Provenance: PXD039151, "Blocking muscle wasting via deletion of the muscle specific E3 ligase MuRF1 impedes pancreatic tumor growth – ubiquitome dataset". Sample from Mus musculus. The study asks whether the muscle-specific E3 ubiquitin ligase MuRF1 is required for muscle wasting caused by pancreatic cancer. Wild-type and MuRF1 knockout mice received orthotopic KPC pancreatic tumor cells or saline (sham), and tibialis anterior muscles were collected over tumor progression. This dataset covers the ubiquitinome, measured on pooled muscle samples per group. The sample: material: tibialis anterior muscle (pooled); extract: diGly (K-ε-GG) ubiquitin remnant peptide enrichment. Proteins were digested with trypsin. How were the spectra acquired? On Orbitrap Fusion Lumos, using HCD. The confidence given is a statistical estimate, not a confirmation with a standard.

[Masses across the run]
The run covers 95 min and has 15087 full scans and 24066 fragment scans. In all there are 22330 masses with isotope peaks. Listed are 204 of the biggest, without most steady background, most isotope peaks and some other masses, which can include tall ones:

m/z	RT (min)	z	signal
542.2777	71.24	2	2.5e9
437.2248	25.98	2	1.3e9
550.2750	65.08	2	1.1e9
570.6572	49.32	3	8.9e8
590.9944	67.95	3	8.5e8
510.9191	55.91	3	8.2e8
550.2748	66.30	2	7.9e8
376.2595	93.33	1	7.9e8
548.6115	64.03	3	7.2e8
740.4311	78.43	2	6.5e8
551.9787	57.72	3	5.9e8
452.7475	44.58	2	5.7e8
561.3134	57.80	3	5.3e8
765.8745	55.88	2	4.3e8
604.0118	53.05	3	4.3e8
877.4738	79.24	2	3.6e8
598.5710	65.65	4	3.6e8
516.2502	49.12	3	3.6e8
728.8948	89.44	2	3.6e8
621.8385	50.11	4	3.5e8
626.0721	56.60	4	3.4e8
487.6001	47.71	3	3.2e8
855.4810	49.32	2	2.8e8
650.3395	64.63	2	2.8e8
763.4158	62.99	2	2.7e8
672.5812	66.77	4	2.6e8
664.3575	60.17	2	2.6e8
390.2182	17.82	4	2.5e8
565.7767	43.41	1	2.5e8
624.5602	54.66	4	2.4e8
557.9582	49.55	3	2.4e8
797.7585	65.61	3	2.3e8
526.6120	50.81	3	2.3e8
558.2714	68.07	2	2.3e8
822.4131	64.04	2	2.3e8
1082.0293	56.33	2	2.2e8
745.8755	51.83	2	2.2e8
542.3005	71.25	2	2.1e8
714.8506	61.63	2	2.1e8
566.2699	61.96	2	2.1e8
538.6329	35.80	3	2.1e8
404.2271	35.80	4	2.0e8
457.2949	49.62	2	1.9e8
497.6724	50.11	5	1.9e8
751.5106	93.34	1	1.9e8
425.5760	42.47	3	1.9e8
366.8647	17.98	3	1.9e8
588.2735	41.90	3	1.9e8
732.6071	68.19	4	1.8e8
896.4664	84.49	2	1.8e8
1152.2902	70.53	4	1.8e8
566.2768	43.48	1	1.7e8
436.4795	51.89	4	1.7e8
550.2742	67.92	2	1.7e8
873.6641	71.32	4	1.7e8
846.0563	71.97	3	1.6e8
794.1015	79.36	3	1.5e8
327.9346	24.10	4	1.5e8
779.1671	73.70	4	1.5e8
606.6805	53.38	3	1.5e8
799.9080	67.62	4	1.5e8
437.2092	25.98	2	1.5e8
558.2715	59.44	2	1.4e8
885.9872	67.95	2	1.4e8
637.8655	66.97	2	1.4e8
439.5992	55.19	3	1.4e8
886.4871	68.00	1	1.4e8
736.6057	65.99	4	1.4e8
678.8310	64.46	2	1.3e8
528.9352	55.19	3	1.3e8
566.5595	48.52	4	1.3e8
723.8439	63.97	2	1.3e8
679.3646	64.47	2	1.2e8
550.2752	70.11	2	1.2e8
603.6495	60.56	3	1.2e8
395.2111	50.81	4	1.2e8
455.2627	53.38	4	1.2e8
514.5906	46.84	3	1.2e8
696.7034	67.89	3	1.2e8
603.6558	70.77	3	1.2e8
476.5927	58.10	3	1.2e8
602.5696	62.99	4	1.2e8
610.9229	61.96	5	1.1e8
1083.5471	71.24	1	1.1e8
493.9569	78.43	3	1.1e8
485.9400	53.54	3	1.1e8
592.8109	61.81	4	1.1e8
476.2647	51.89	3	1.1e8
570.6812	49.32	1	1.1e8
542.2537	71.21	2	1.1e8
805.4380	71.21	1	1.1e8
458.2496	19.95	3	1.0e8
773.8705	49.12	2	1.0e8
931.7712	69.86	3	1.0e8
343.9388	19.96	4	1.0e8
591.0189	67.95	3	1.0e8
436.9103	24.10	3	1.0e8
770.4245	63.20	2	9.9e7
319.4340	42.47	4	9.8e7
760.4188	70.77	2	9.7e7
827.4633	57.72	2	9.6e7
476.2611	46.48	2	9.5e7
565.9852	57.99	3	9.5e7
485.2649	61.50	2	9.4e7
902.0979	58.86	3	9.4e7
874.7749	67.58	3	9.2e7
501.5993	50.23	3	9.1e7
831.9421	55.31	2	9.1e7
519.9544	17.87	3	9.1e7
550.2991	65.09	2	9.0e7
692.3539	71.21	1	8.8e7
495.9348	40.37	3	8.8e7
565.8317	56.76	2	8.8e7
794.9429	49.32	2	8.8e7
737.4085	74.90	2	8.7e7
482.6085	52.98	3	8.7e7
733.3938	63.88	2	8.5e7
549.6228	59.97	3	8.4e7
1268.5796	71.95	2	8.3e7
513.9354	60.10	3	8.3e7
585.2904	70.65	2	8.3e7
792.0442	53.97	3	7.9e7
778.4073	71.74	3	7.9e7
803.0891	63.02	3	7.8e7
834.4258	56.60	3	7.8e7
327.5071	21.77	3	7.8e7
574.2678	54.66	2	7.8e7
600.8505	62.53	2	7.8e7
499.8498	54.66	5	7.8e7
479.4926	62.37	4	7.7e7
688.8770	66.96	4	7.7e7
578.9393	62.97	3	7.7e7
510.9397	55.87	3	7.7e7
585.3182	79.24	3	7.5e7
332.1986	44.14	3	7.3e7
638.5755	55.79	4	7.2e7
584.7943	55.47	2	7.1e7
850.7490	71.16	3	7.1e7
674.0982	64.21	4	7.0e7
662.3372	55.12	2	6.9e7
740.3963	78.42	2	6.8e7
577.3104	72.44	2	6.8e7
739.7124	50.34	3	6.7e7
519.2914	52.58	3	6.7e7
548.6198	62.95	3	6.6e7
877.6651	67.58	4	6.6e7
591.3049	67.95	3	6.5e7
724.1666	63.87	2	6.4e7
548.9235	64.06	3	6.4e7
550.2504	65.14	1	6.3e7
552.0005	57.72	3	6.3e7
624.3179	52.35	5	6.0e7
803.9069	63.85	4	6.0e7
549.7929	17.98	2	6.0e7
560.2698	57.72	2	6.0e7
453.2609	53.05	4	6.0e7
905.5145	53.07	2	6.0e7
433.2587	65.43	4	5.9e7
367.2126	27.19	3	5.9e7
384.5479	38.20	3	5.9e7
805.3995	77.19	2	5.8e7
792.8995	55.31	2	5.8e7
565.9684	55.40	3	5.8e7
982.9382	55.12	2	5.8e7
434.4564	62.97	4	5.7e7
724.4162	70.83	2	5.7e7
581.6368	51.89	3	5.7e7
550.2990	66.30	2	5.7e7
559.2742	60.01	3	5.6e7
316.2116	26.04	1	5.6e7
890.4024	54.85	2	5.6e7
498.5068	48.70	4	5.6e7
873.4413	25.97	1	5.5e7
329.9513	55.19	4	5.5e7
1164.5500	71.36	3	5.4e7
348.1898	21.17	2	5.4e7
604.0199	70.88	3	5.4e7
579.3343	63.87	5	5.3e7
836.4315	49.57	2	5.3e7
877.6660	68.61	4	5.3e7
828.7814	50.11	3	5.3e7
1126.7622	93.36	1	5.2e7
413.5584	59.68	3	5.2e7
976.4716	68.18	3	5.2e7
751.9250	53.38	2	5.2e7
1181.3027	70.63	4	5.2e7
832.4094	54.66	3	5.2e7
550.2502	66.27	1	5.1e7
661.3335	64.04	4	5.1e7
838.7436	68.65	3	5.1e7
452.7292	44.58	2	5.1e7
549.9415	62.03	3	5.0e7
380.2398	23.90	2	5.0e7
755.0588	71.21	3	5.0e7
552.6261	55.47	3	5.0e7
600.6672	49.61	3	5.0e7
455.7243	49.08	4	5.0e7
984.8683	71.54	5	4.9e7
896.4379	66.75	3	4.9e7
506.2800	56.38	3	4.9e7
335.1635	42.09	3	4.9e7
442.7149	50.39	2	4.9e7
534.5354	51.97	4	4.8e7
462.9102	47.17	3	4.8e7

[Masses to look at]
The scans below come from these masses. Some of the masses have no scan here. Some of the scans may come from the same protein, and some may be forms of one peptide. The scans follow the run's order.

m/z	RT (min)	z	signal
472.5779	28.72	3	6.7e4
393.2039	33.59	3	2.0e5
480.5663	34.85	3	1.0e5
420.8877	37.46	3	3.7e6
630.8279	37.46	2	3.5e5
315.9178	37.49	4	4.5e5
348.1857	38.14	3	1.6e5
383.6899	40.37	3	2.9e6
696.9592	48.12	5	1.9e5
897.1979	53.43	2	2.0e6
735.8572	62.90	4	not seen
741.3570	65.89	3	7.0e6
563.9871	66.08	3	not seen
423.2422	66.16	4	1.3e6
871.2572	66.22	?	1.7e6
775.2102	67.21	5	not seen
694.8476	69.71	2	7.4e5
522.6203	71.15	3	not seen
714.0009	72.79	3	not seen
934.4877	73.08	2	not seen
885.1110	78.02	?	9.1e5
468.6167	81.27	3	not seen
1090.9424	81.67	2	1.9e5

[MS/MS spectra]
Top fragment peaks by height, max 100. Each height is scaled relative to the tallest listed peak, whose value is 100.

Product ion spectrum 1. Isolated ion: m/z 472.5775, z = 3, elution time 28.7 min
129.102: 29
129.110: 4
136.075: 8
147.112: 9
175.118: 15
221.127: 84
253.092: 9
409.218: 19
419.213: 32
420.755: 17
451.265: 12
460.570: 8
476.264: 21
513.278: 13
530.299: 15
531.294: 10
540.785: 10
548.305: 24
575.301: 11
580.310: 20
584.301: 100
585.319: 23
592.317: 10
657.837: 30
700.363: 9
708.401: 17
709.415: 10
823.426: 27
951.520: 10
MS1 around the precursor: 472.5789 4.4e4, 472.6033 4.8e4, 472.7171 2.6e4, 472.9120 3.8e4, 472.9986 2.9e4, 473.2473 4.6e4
Putative peptide: TFSEKDKEIYR
ID confidence: 0.99
Protein: Ryanodine receptor 1 (Ryr1, E9PZQ0)
Explained peaks: 136.075: immonium Y, 175.118: y1+, 221.127: a2+, 451.265: y3+, 476.264: y7++, 540.785: y8++, 575.301: y9-H2O++, 580.310: y4+, 584.301: y9++, 657.837: y10++, 708.401: y5+, 823.426: y6+, 951.520: y7+

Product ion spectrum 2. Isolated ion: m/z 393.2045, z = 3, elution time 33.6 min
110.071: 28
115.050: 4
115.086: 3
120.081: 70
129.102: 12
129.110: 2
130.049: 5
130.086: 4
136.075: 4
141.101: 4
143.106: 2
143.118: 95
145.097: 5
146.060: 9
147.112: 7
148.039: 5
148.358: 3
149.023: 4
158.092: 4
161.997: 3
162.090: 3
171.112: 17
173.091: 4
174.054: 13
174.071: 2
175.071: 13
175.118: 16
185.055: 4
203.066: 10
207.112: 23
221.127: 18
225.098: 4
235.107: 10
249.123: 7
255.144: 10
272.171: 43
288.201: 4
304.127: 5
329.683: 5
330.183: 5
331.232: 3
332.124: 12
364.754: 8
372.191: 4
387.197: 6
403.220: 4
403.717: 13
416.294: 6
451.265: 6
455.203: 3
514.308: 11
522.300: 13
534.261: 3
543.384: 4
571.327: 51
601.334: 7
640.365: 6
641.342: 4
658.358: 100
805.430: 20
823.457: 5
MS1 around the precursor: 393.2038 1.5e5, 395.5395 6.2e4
Putative peptide: GLDSFSGK[+114.0429]PR
ID confidence: 0.99
Protein: Ryanodine receptor 1 (Ryr1, E9PZQ0)
Explained peaks: 120.081: immonium F, 143.118: a2+, 158.092: y1-NH3+, 171.112: b2+, 175.071: internal DS-CO, 175.118: y1+, 185.055: internal DS-H2O, 203.066: internal DS, 207.112: internal SF-CO, 235.107: internal SF, 255.144: y2-NH3+, 272.171: y2+, 329.683: y5++, 387.197: p-H2O+++, 403.220: y6++, 514.308: y3+, 534.261: internal FSGK[+114.0429], 571.327: y4+, 641.342: y5-NH3+, 658.358: y5+, 805.430: y6+

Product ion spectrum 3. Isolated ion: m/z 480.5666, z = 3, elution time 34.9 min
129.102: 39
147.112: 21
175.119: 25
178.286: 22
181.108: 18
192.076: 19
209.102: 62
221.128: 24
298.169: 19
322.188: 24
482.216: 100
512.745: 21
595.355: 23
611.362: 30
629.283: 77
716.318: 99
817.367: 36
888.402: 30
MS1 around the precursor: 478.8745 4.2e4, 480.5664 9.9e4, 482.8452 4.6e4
Putative peptide: AHTK[+114.0429]ATSFC[+57.0215]FR
ID confidence: 0.99
Protein: Ryanodine receptor 1 (Ryr1, E9PZQ0)
Explained peaks: 175.119: y1+, 181.108: a2+, 209.102: b2+, 322.188: y2+, 482.216: y3+, 629.283: y4+, 716.318: y5+, 817.367: y6+, 888.402: y7+

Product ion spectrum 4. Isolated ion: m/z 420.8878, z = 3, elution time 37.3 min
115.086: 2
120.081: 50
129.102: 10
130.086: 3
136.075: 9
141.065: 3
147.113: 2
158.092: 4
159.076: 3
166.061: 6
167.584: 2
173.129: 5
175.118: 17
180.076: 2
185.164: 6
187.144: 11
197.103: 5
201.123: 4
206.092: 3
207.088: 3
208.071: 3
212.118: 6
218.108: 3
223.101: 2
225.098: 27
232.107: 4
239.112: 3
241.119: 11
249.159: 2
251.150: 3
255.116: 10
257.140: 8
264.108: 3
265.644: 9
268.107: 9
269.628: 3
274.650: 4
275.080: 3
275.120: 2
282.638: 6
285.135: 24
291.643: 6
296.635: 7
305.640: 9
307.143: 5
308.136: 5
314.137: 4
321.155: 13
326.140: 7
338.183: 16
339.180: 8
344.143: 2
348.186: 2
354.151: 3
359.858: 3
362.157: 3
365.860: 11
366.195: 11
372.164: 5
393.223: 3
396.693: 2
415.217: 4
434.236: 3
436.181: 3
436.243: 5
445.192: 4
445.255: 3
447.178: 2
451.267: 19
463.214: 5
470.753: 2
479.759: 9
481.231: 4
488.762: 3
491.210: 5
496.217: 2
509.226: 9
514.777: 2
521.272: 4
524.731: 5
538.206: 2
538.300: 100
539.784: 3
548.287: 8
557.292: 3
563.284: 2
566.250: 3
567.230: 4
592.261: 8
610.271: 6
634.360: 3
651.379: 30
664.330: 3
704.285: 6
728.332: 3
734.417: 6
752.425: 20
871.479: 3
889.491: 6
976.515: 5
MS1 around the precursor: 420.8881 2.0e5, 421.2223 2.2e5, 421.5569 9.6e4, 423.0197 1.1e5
Putative peptide: FHSHTLSLYR
ID confidence: 0.99
Protein: Ryanodine receptor 1 (Ryr1, E9PZQ0)
Explained peaks: 120.081: immonium F, 136.075: immonium Y, 158.092: y1-NH3+, 173.129: internal LS-CO, 175.118: y1+, 197.103: internal HS-CO, 201.123: internal LS, 207.088: internal HS-H2O, 225.098: internal HS, 239.112: internal HT, 255.116: b4++, 257.140: a2+, 285.135: b2+, 296.635: b5-H2O++, 305.640: b5++, 321.155: y2-NH3+, 338.183: y2+, 344.143: internal HSH-H2O, 354.151: b3-H2O+, 362.157: internal HSH, 372.164: b3+, 396.693: b7-H2O++, 415.217: p-NH3+++, 434.236: y3-NH3+, 436.243: y7-H2O++, 445.255: y7++, 451.267: y3+, 479.759: y8-H2O++, 481.231: a4+, 488.762: y8++, 491.210: b4-H2O+, 509.226: b4+, 521.272: y4-NH3+, 538.300: y4+, 548.287: y9-H2O++, 557.292: y9++, 592.261: b5-H2O+, 610.271: b5+, 634.360: y5-NH3+, 651.379: y5+, 734.417: y6-H2O+, 752.425: y6+, 871.479: y7-H2O+, 889.491: y7+, 976.515: y8+

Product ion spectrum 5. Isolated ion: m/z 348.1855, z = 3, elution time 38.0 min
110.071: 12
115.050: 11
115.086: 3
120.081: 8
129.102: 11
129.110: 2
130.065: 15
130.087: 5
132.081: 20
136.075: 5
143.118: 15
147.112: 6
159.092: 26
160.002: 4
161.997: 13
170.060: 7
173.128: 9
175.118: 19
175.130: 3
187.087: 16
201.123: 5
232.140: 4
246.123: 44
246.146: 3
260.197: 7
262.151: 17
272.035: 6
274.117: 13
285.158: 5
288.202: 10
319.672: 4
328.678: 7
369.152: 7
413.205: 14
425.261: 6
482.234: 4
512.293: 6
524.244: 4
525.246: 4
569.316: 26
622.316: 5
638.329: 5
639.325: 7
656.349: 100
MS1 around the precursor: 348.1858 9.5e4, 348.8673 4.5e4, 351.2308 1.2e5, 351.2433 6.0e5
Putative peptide: ISWSGSHLR
ID confidence: 0.99
Protein: Ryanodine receptor 1 (Ryr1, E9PZQ0)
Explained peaks: 110.071: immonium H, 159.092: immonium W, 173.128: a2+, 175.118: y1+, 201.123: b2+, 246.123: internal SW-CO, 274.117: internal SW, 285.158: y5++, 288.202: y2+, 319.672: y6-H2O++, 328.678: y6++, 369.152: internal SGSH, 413.205: y7-NH3++, 425.261: y3+, 512.293: y4+, 569.316: y5+, 638.329: y6-H2O+, 639.325: y6-NH3+, 656.349: y6+

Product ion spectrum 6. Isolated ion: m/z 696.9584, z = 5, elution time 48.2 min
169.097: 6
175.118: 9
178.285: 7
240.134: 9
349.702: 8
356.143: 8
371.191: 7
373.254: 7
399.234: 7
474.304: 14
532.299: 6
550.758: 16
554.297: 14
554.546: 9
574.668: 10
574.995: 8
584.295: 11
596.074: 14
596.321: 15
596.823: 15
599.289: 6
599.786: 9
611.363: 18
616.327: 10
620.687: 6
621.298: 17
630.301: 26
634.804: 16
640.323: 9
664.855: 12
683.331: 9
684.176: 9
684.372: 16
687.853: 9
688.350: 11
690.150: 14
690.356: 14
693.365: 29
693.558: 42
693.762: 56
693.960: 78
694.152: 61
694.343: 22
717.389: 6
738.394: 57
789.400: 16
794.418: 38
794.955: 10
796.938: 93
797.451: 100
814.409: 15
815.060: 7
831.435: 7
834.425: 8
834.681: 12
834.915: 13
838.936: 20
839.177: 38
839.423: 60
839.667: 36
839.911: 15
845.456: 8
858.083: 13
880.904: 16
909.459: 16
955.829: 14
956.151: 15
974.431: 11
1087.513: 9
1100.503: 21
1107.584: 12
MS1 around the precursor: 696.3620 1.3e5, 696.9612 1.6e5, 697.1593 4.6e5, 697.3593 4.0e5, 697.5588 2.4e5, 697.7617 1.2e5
Putative peptide: KTEEKPEEEPAPEEHKPQSLQELVSHTVVR
ID confidence: 0.90
Protein: Ryanodine receptor 1 (Ryr1, E9PZQ0)
Explained peaks: 169.097: internal PA, 175.118: y1+, 349.702: y6++, 356.143: internal PEE, 371.191: internal LQE, 373.254: y3+, 399.234: y7++, 474.304: y4+, 550.758: b9++, 554.297: internal PQSLQ, 599.289: b10++, 611.363: y5+, 616.327: b5+, 621.298: internal PEEHK, 630.301: b16+++, 634.804: b11++, 683.331: b12++, 693.365: p-H2O^5, 693.558: p-NH3^5, 693.762: p-NH3^5 M+1, 693.960: p-NH3^5 M+2, 738.394: y19+++, 794.418: y21+++, 796.938: y14++, 797.451: y7+, 880.904: b15++, 955.829: y25+++, 1100.503: b9+

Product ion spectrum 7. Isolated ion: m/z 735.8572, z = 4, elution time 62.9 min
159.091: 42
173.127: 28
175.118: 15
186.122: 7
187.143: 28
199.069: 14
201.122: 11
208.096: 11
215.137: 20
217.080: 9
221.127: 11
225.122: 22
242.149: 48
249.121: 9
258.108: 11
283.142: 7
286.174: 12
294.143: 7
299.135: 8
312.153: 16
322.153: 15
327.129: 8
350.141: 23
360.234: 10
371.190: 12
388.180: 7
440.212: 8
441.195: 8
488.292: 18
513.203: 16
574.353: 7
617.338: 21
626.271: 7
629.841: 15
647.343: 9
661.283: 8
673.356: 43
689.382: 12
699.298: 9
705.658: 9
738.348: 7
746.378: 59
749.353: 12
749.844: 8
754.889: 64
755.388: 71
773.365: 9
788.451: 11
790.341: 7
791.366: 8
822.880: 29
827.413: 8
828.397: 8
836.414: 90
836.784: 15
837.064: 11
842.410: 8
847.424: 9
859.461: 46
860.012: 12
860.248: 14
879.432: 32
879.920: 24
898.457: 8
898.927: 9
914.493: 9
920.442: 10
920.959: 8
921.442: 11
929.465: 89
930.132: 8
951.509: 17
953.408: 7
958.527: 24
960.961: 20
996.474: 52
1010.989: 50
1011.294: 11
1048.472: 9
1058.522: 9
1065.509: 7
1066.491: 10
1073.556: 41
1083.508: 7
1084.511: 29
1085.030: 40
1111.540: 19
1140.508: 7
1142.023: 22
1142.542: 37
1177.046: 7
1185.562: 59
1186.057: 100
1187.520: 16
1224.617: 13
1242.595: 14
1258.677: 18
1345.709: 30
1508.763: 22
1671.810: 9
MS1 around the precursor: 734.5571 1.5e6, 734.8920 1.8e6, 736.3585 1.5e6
Putative peptide: LQESISDFYWYYSGKDVIEEQGKR
ID confidence: 0.99
Protein: Ryanodine receptor 1 (Ryr1, E9PZQ0)
Explained peaks: 159.091: immonium W, 173.127: internal SI-CO, 175.118: y1+, 186.122: internal GK, 199.069: internal ES-H2O, 201.122: internal SI, 217.080: internal ES, 225.122: b2-NH3+, 242.149: b2+, 258.108: internal QE, 360.234: y3+, 371.190: b3+, 388.180: internal SGKD, 440.212: b4-H2O+, 441.195: b4-NH3+, 488.292: y4+, 617.338: y5+, 629.841: y11++, 673.356: y12++, 746.378: y6+, 754.889: y13++, 755.388: y13++ M+1, 773.365: b7+, 827.413: y14-H2O++, 828.397: y20+++, 836.414: y14++, 859.461: y7+, 920.442: b8+, 920.959: y15-NH3++, 921.442: b8+ M+1, 929.465: y15++, 958.527: y8+, 1010.989: y16++, 1066.491: b9-NH3+, 1073.556: y9+, 1083.508: b9+, 1084.511: y17++, 1142.023: y18++, 1177.046: y19-NH3++, 1185.562: y19++, 1186.057: y19++ M+1, 1258.677: y11+, 1345.709: y12+, 1508.763: y13+, 1671.810: y14+

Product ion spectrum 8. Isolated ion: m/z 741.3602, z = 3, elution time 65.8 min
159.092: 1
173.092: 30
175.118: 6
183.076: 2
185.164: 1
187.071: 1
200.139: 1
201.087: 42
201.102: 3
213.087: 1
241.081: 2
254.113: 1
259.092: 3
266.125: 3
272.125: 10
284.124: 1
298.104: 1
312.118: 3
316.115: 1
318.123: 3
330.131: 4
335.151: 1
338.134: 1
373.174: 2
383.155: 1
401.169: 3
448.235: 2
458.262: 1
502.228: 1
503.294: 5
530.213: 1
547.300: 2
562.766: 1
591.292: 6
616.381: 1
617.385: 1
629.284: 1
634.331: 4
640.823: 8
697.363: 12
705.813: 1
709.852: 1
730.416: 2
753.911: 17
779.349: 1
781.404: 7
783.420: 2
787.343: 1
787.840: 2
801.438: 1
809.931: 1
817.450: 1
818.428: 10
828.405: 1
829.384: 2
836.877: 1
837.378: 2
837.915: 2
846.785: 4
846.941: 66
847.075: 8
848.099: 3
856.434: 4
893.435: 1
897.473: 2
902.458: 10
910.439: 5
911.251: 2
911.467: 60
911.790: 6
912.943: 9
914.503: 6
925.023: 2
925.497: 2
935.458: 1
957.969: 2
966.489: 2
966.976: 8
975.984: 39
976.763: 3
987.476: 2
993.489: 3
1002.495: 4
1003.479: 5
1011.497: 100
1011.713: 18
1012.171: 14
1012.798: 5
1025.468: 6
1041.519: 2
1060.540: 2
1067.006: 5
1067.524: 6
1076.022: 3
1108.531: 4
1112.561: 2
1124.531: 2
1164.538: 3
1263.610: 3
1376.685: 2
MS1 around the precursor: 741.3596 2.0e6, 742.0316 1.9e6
Putative peptide: AEAEEGELLVRDEFSVLC[+57.0215]R
ID confidence: 0.99
Protein: Ryanodine receptor 1 (Ryr1, E9PZQ0)
Explained peaks: 173.092: a2+, 175.118: y1+, 183.076: b2-H2O+, 187.071: internal EG, 201.087: b2+, 241.081: internal EE-H2O, 254.113: b3-H2O+, 259.092: internal EE, 272.125: b3+, 298.104: internal EEG-H2O, 312.118: internal EAE-H2O, 316.115: internal EEG, 318.123: y2-NH3+, 330.131: internal EAE, 335.151: y2+, 373.174: a4+, 383.155: b4-H2O+, 401.169: b4+, 448.235: y3+, 530.213: b5+, 547.300: y4+, 591.292: y9++, 634.331: y5+, 640.823: y10++, 697.363: y11++, 753.911: y12++, 781.404: y6+, 809.931: y13-NH3++, 818.428: y13++, 829.384: b15-H2O++, 846.941: y14++, 893.435: y7-NH3+, 902.458: y15-H2O++, 910.439: y7+, 911.467: y15++, 935.458: b17-H2O++, 966.976: y16-H2O++, 975.984: y16++, 1002.495: y17-H2O++, 1011.497: y17++, 1025.468: y8+, 1041.519: b10+, 1067.006: y18-H2O++, 1067.524: y18-NH3++, 1076.022: y18++, 1164.538: y9-NH3+, 1263.610: y10-NH3+, 1376.685: y11-NH3+

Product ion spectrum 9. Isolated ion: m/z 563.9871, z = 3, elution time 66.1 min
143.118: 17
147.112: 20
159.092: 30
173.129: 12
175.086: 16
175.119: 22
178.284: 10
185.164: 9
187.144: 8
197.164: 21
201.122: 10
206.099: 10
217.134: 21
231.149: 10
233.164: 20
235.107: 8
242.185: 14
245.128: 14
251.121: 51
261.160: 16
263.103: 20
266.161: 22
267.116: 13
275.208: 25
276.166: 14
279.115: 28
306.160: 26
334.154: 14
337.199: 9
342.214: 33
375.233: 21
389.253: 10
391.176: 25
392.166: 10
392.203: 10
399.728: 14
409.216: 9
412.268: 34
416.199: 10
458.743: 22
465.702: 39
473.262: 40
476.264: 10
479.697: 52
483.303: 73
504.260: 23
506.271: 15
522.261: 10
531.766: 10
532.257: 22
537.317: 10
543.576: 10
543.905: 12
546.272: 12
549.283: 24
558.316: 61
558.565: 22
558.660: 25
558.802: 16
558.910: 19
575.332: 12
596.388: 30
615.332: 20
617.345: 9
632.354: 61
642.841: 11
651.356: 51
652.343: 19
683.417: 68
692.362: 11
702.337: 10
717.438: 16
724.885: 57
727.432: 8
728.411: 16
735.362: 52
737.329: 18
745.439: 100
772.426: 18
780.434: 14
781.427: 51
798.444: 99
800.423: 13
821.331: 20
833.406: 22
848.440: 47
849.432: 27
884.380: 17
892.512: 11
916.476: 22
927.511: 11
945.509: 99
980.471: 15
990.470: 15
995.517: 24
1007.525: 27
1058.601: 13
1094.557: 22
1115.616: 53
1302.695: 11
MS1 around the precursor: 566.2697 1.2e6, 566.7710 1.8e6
Putative peptide: KLFWGIFDSLAHKK
ID confidence: 0.99
Protein: Ryanodine receptor 1 (Ryr1, E9PZQ0)
Explained peaks: 147.112: y1+, 159.092: immonium W, 173.129: internal SL-CO, 201.122: internal SL, 233.164: internal LF-CO, 235.107: internal FD-CO, 242.185: b2+, 261.160: internal LF, 263.103: internal FD, 266.161: internal HK, 275.208: y2+, 306.160: internal FW-CO, 334.154: internal FW, 337.199: internal AHK, 342.214: y6++, 389.253: b3+, 391.176: internal FWG, 399.728: y7++, 409.216: internal SLAH, 412.268: y3+, 473.262: y8++, 483.303: y4+, 504.260: internal LFWG, 558.316: y10++, 575.332: b4+, 596.388: y5+, 615.332: b5-NH3+, 632.354: b5+, 642.841: y11-NH3++, 651.356: y11++, 683.417: y6+, 717.438: a6+, 724.885: y12++, 727.432: b6-H2O+, 728.411: b6-NH3+, 745.439: b6+, 772.426: b13++, 780.434: y7-H2O+, 781.427: y13++, 798.444: y7+, 892.512: b7+, 927.511: y8-H2O+, 945.509: y8+, 1007.525: b8+, 1058.601: y9+, 1094.557: b9+, 1115.616: y10+

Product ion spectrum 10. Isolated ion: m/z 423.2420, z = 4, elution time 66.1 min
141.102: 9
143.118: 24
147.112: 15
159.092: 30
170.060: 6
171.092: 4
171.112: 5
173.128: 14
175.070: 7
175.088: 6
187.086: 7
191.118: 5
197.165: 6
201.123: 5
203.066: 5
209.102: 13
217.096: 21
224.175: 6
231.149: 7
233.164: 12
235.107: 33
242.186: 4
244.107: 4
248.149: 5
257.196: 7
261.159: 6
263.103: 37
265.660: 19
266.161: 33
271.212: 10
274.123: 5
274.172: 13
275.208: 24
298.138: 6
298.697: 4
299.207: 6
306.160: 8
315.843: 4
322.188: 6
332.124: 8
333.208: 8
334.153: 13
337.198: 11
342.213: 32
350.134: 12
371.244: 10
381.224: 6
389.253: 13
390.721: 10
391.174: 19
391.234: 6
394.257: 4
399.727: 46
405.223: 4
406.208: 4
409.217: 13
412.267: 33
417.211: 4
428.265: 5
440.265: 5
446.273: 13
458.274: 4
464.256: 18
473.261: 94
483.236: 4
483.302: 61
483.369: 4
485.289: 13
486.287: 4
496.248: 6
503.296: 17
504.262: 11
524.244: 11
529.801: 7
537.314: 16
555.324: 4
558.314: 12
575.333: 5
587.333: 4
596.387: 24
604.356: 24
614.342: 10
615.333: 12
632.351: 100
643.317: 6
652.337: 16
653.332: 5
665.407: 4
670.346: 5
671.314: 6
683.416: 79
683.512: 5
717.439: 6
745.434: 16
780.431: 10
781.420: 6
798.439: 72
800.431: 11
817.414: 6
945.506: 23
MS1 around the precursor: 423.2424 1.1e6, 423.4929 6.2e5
Same neutral mass as scan 9, at another charge and at about the same time. Shared peaks include scan 9's y6+, y6++, y7+, y7++, y8+, y8++, y10++ and y13++.
Putative peptide: KLFWGIFDSLAHKK
ID confidence: 0.99
Protein: Ryanodine receptor 1 (Ryr1, E9PZQ0)
Explained peaks: 143.118: internal GI-CO, 147.112: y1+, 159.092: immonium W, 171.112: internal GI, 173.128: internal SL-CO, 175.070: internal DS-CO, 201.123: internal SL, 203.066: internal DS, 209.102: internal AH, 224.175: b2-H2O+, 233.164: internal LF-CO, 235.107: internal FD-CO, 242.186: b2+, 244.107: internal WG, 257.196: y2-H2O+, 261.159: internal LF, 263.103: internal FD, 266.161: internal HK, 275.208: y2+, 298.697: y5++, 306.160: internal FW-CO, 315.843: y8+++, 322.188: internal LAH, 332.124: internal FDS-H2O, 333.208: y6-H2O++, 334.153: internal FW, 337.198: internal AHK, 342.213: y6++, 350.134: internal FDS, 371.244: b3-H2O+, 389.253: b3+, 390.721: y7-H2O++, 391.174: internal FWG, 394.257: y3-H2O+, 399.727: y7++, 409.217: internal SLAH, 412.267: y3+, 464.256: y8-H2O++, 473.261: y8++, 483.302: y4+, 504.262: internal LFWG, 529.801: y9++, 558.314: y10++, 575.333: b4+, 596.387: y5+, 604.356: a5+, 614.342: b5-H2O+, 615.333: b5-NH3+, 632.351: b5+, 665.407: y6-H2O+, 683.416: y6+, 717.439: a6+, 745.434: b6+, 780.431: y7-H2O+, 781.420: y13++, 798.439: y7+, 945.506: y8+

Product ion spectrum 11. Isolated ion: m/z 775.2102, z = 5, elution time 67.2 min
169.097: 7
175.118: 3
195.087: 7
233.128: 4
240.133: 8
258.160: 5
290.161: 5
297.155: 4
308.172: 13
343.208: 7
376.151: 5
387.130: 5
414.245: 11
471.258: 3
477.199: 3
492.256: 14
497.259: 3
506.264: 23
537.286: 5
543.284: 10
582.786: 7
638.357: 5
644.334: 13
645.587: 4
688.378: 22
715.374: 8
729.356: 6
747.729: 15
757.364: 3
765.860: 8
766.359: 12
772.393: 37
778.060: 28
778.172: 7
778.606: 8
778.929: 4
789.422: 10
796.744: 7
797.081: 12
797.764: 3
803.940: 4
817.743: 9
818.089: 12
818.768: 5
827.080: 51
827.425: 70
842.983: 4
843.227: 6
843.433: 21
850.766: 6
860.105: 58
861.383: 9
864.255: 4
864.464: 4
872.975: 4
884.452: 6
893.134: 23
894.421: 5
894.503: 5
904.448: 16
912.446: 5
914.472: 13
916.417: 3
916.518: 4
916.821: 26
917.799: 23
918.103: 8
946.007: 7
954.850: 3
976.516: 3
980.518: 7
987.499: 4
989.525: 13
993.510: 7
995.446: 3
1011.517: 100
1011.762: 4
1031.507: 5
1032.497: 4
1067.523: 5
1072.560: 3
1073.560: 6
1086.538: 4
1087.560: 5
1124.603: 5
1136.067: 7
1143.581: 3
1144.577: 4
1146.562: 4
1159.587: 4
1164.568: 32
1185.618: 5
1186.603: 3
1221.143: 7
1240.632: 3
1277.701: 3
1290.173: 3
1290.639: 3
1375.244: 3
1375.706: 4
Putative peptide: HGLPGVGVTTSLRPPHHFSPPC[+57.0215]FVVALPAAGATEAPAR
ID confidence: 0.99
Protein: Ryanodine receptor 1 (Ryr1, E9PZQ0)
Explained peaks: 169.097: internal PA, 175.118: y1+, 195.087: b2+, 240.133: internal PAA, 290.161: b3-H2O+, 297.155: internal PAAG, 308.172: b3+, 343.208: y3+, 414.245: y4+, 497.259: y11-H2O++, 506.264: y11++, 543.284: y5+, 638.357: b13++, 644.334: y6+, 688.378: y15-H2O++, 715.374: y7+, 772.393: y8+, 778.060: b22+++, 803.940: b16++, 827.080: b23+++, 843.433: y9+, 860.105: b24+++, 893.134: b25+++, 914.472: y10+, 916.821: b26+++, 946.007: b18++, 980.518: b19-H2O++, 989.525: b19++, 993.510: y11-H2O+, 1011.517: y11+, 1124.603: y12+, 1277.701: y14-NH3+, 1290.639: y25-NH3++

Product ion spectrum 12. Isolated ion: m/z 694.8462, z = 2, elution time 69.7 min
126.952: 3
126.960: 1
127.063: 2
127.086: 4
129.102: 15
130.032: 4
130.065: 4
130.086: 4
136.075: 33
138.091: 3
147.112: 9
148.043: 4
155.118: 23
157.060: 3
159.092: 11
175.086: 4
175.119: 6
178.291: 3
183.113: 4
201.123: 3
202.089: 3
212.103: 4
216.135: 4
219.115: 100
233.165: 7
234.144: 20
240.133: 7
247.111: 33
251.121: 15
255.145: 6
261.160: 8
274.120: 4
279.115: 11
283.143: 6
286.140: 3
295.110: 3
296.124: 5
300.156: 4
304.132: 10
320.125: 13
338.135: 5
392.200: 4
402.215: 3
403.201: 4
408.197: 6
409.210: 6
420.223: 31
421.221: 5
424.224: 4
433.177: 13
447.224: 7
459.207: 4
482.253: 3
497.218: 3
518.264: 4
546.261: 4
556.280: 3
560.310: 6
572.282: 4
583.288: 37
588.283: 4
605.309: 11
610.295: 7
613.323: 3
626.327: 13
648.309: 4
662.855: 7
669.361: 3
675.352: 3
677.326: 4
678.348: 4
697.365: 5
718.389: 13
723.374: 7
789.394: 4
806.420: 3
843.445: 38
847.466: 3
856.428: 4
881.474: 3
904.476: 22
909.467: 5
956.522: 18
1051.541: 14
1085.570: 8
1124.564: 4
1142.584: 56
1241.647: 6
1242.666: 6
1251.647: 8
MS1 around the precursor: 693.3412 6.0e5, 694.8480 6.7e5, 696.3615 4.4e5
Putative peptide: M[+15.9949]VGEIFIYWSK
ID confidence: 0.99
Protein: Ryanodine receptor 1 (Ryr1, E9PZQ0)
Explained peaks: 129.102: y1-H2O+, 130.086: y1-NH3+, 136.075: immonium Y, 147.112: y1+, 159.092: immonium W, 183.113: b2-CH4SO+, 216.135: y2-H2O+, 219.115: a2+, 233.165: internal IF-CO, 234.144: y2+, 240.133: b3-CH4SO+, 247.111: b2+, 261.160: internal IF, 274.120: internal WS, 286.140: internal VGE, 300.156: internal GEI, 304.132: b3+, 402.215: y3-H2O+, 403.201: y3-NH3+, 420.223: y3+, 424.224: internal FIY, 433.177: b4+, 447.224: internal GEIF, 518.264: a5+, 546.261: b5+, 583.288: y4+, 662.855: p-CH4SO++, 678.348: y5-H2O+, 806.420: b7+, 843.445: y6+, 956.522: y7+, 1085.570: y8+, 1124.564: y9-H2O+, 1142.584: y9+, 1241.647: y10+

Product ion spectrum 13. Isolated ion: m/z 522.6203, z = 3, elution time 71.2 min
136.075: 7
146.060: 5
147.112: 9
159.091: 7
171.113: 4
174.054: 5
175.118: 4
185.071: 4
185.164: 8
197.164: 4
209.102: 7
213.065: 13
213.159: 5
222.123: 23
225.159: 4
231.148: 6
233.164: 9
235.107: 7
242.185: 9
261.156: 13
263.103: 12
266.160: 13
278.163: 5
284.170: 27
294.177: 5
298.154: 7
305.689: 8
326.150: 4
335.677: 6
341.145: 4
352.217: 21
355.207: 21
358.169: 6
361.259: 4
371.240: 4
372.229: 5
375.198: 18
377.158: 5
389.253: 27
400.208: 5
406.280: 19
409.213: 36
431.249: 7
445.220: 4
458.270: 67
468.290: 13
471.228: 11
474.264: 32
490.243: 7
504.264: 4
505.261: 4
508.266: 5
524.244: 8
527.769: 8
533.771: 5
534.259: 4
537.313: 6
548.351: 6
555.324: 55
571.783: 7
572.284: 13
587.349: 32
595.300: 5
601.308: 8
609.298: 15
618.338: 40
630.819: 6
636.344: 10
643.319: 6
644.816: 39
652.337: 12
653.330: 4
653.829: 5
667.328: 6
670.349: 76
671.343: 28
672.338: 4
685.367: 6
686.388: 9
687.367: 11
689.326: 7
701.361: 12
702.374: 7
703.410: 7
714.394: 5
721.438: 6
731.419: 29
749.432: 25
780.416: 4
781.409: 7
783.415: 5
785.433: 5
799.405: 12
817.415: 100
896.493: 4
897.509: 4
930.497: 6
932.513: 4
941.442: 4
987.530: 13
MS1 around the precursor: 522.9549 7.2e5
Compared with scan 10, the neutral mass is about 124.10 Da lighter. Recurring here: that scan's b2+, b3+ and y1+.
Putative peptide: KLFW[+3.9949]GIFDSLAHK
ID confidence: 0.90
Protein: Ryanodine receptor 1 (Ryr1, E9PZQ0)
Explained peaks: 147.112: y1+, 159.091: immonium W, 171.113: internal GI, 209.102: internal AH, 225.159: b2-NH3+, 233.164: internal LF-CO, 235.107: internal FD-CO, 242.185: b2+, 261.156: internal LF, 263.103: internal FD, 266.160: y2-H2O+, 278.163: y5++, 284.170: y2+, 335.677: y6++, 355.207: y3+, 361.259: a3+, 371.240: b3-H2O+, 372.229: b3-NH3+, 389.253: b3+, 400.208: y7-H2O++, 409.213: y7++, 468.290: y4+, 537.313: y5-H2O+, 555.324: y5+, 618.338: b5-H2O+, 636.344: b5+, 652.337: y6-H2O+, 653.330: y6-NH3+, 653.829: y11-H2O++, 670.349: y6+, 701.361: b12-H2O++, 721.438: a6+, 731.419: b6-H2O+, 749.432: b6+, 799.405: y7-H2O+, 817.415: y7+, 896.493: b7+, 930.497: y8+, 987.530: y9+

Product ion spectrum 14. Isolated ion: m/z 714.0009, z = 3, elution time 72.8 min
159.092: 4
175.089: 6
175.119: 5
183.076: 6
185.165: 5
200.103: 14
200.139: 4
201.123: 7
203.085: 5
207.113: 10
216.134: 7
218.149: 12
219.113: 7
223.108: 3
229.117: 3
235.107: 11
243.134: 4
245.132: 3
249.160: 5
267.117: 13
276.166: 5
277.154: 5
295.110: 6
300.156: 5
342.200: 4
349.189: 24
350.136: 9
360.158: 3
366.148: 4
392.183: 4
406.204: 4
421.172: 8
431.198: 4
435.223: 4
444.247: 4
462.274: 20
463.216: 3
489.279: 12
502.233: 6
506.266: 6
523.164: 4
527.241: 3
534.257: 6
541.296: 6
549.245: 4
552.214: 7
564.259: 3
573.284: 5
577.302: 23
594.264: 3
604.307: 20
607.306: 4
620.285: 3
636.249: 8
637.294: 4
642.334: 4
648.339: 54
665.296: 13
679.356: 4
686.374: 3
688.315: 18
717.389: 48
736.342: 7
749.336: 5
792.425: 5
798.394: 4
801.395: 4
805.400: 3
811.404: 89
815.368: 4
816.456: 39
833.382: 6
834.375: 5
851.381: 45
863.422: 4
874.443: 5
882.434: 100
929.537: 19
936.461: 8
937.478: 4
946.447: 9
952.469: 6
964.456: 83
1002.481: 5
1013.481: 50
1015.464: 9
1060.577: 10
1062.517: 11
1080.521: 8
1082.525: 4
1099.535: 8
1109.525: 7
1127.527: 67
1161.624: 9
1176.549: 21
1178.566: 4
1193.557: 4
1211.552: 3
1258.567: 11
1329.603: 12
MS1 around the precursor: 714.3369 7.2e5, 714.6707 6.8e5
Putative peptide: SKLDEDYLYMAYADIMAK
ID confidence: 0.99
Protein: Ryanodine receptor 1 (Ryr1, E9PZQ0)
Explained peaks: 175.089: internal MA-CO, 200.139: y2-H2O+, 201.123: y2-NH3+, 203.085: internal MA, 207.113: internal AY-CO, 216.134: b2+, 218.149: y2+, 229.117: internal LD, 235.107: internal AY, 245.132: internal IM, 249.160: internal YL-CO, 267.117: internal YM-CO, 277.154: internal YL, 295.110: internal YM, 300.156: internal ADI, 349.189: y3+, 350.136: internal YAD, 360.158: internal DIM, 366.148: internal YMA, 392.183: internal DYL, 406.204: y7++, 421.172: internal AYAD, 431.198: internal ADIM, 444.247: b4+, 462.274: y4+, 463.216: internal YADI, 523.164: internal DEDY, 564.259: b9++, 573.284: b5+, 577.302: y5+, 648.339: y6+, 665.296: b11++, 688.315: b6+, 811.404: y7+, 851.381: b7+, 882.434: y8+, 936.461: a8+, 946.447: b8-H2O+, 964.456: b8+, 1013.481: y9+, 1099.535: a9+, 1109.525: b9-H2O+, 1127.527: b9+, 1176.549: y10+, 1258.567: b10+, 1329.603: b11+
Apparently also in the isolation window: AQIEVTSSYTMLVIDNVTR, 3+, precursor 714.04. Ions: 175.119: y1+, 200.103: b2+, 276.166: y2+, 489.279: y4+, 541.296: b5+, 604.307: y5+, 717.389: y6+, 816.456: y7+, 929.537: y8+, 1060.577: y9+, 1080.521: b10+, 1161.624: y10+

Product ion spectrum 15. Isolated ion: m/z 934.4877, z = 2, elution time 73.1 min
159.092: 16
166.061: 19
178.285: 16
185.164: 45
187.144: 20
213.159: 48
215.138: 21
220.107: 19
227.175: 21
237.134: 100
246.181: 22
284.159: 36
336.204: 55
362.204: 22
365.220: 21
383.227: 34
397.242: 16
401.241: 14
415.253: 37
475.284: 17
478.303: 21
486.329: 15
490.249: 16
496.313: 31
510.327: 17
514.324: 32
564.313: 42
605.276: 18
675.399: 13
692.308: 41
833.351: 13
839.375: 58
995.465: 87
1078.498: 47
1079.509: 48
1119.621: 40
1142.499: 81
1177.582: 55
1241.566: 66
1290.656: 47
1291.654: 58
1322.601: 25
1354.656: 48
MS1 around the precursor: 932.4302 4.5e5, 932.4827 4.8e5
Putative peptide: LVSTLLVM[+15.9949]GVFSDEDVK
ID confidence: 0.99
Protein: Ryanodine receptor 1 (Ryr1, E9PZQ0)
Explained peaks: 185.164: a2+, 187.144: internal TL-CO, 213.159: b2+, 215.138: internal TL, 227.175: internal LL, 246.181: y2+, 383.227: b4-H2O+, 401.241: b4+, 415.253: internal STLL, 486.329: a5+, 490.249: y4+, 496.313: b5-H2O+, 514.324: b5+, 605.276: y5+, 692.308: y6+, 839.375: y7+, 995.465: y9+, 1078.498: y10-CH4SO+, 1079.509: y10-CH4SO+ M+1, 1142.499: y10+, 1241.566: y11+, 1290.656: y12-CH4SO+, 1291.654: y12-CH4SO+ M+1, 1354.656: y12+

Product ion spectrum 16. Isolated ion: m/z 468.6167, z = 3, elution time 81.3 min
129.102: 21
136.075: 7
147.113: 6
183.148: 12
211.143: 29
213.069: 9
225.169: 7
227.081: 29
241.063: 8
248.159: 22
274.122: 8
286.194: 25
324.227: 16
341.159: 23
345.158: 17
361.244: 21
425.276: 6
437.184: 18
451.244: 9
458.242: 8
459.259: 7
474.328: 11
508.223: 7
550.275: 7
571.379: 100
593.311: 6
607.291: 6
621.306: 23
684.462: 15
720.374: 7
Putative peptide: YLC[+57.0215]LAVLPLITK
ID confidence: 0.99
Protein: Ryanodine receptor 1 (Ryr1, E9PZQ0)
Explained peaks: 129.102: y1-H2O+, 136.075: immonium Y, 147.113: y1+, 183.148: internal LP-CO, 211.143: internal LP, 248.159: y2+, 274.122: internal LC[+57.0215], 286.194: y5++, 324.227: internal LPL, 345.158: internal C[+57.0215]LA, 361.244: y3+, 425.276: internal PLIT, 437.184: b3+, 458.242: internal LC[+57.0215]LA, 474.328: y4+, 571.379: y5+, 593.311: a5+, 621.306: b5+, 684.462: y6+, 720.374: b6+

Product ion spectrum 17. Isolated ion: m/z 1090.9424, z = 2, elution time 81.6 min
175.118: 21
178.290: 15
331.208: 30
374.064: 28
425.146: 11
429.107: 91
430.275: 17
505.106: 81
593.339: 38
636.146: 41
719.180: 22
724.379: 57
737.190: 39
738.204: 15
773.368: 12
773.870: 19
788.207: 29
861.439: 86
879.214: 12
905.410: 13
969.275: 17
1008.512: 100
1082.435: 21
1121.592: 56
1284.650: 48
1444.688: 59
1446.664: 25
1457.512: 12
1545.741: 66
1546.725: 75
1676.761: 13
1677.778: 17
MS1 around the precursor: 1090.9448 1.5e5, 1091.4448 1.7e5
Putative peptide: C[+39.9949]DDMMTC[+57.0215]YLFHMYVGVR
ID confidence: 0.70
Runners-up: other (0.30)
Protein: Ryanodine receptor 1 (Ryr1, E9PZQ0) (or a close relative), if the peptide is right
Explained peaks: 175.118: y1+, 331.208: y3+, 374.064: b3+, 425.146: internal TC[+57.0215]Y, 430.275: y4+, 505.106: b4+, 593.339: y5+, 636.146: b5+, 719.180: b6-H2O+, 724.379: y6+, 737.190: b6+, 773.368: y12++, 773.870: y12++ M+1, 861.439: y7+, 879.214: b7-H2O+, 1008.512: y8+, 1082.435: p-NH3++, 1121.592: y9+, 1284.650: y10+, 1444.688: y11+, 1457.512: b11+, 1545.741: y12+, 1676.761: y13+, 1677.778: y13+ M+1

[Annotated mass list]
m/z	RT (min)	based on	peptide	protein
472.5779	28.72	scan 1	TFSEKDKEIYR	Ryr1
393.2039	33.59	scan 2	GLDSFSGK[+114.0429]PR	Ryr1
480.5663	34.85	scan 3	AHTK[+114.0429]ATSFC[+57.0215]FR	Ryr1
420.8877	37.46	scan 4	FHSHTLSLYR	Ryr1
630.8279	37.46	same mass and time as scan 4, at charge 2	FHSHTLSLYR	Ryr1
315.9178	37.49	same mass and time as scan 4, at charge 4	FHSHTLSLYR	Ryr1
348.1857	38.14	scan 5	ISWSGSHLR	Ryr1
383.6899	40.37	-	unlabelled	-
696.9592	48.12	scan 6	KTEEKPEEEPAPEEHKPQSLQELVSHTVVR	Ryr1
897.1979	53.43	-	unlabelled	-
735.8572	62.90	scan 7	LQESISDFYWYYSGKDVIEEQGKR	Ryr1
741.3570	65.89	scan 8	AEAEEGELLVRDEFSVLC[+57.0215]R	Ryr1
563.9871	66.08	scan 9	KLFWGIFDSLAHKK	Ryr1
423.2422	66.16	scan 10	KLFWGIFDSLAHKK	Ryr1
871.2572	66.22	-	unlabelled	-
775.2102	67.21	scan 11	HGLPGVGVTTSLRPPHHFSPPC[+57.0215]FVVALPAAGATEAPAR	Ryr1
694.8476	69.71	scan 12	M[+15.9949]VGEIFIYWSK	Ryr1
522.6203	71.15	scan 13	KLFW[+3.9949]GIFDSLAHK	Ryr1
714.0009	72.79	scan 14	SKLDEDYLYMAYADIMAK	Ryr1
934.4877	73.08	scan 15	LVSTLLVM[+15.9949]GVFSDEDVK	Ryr1
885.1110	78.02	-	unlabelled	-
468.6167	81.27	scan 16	YLC[+57.0215]LAVLPLITK	Ryr1
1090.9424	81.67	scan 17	C[+39.9949]DDMMTC[+57.0215]YLFHMYVGVR (uncertain)	Ryr1 (or a close relative), if the peptide is right

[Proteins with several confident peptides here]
- Scans 1, 2, 3, 4, 5, 6, 7, 8, 9, 10, 11, 12, 13, 14, 15 and 16: 15 peptides of Ryanodine receptor 1 (Ryr1, E9PZQ0). These scans cover residues 268-276, 308-318, 418-427, 1663-1672, 1762-1799, 1846-1862, 2076-2105, 2554-2565, 2678-2691, 2797-2807, 3386-3404, 3438-3448, 3715-3732 and 3929-3952 of its 5035 residues. Scan 17 may belong here too.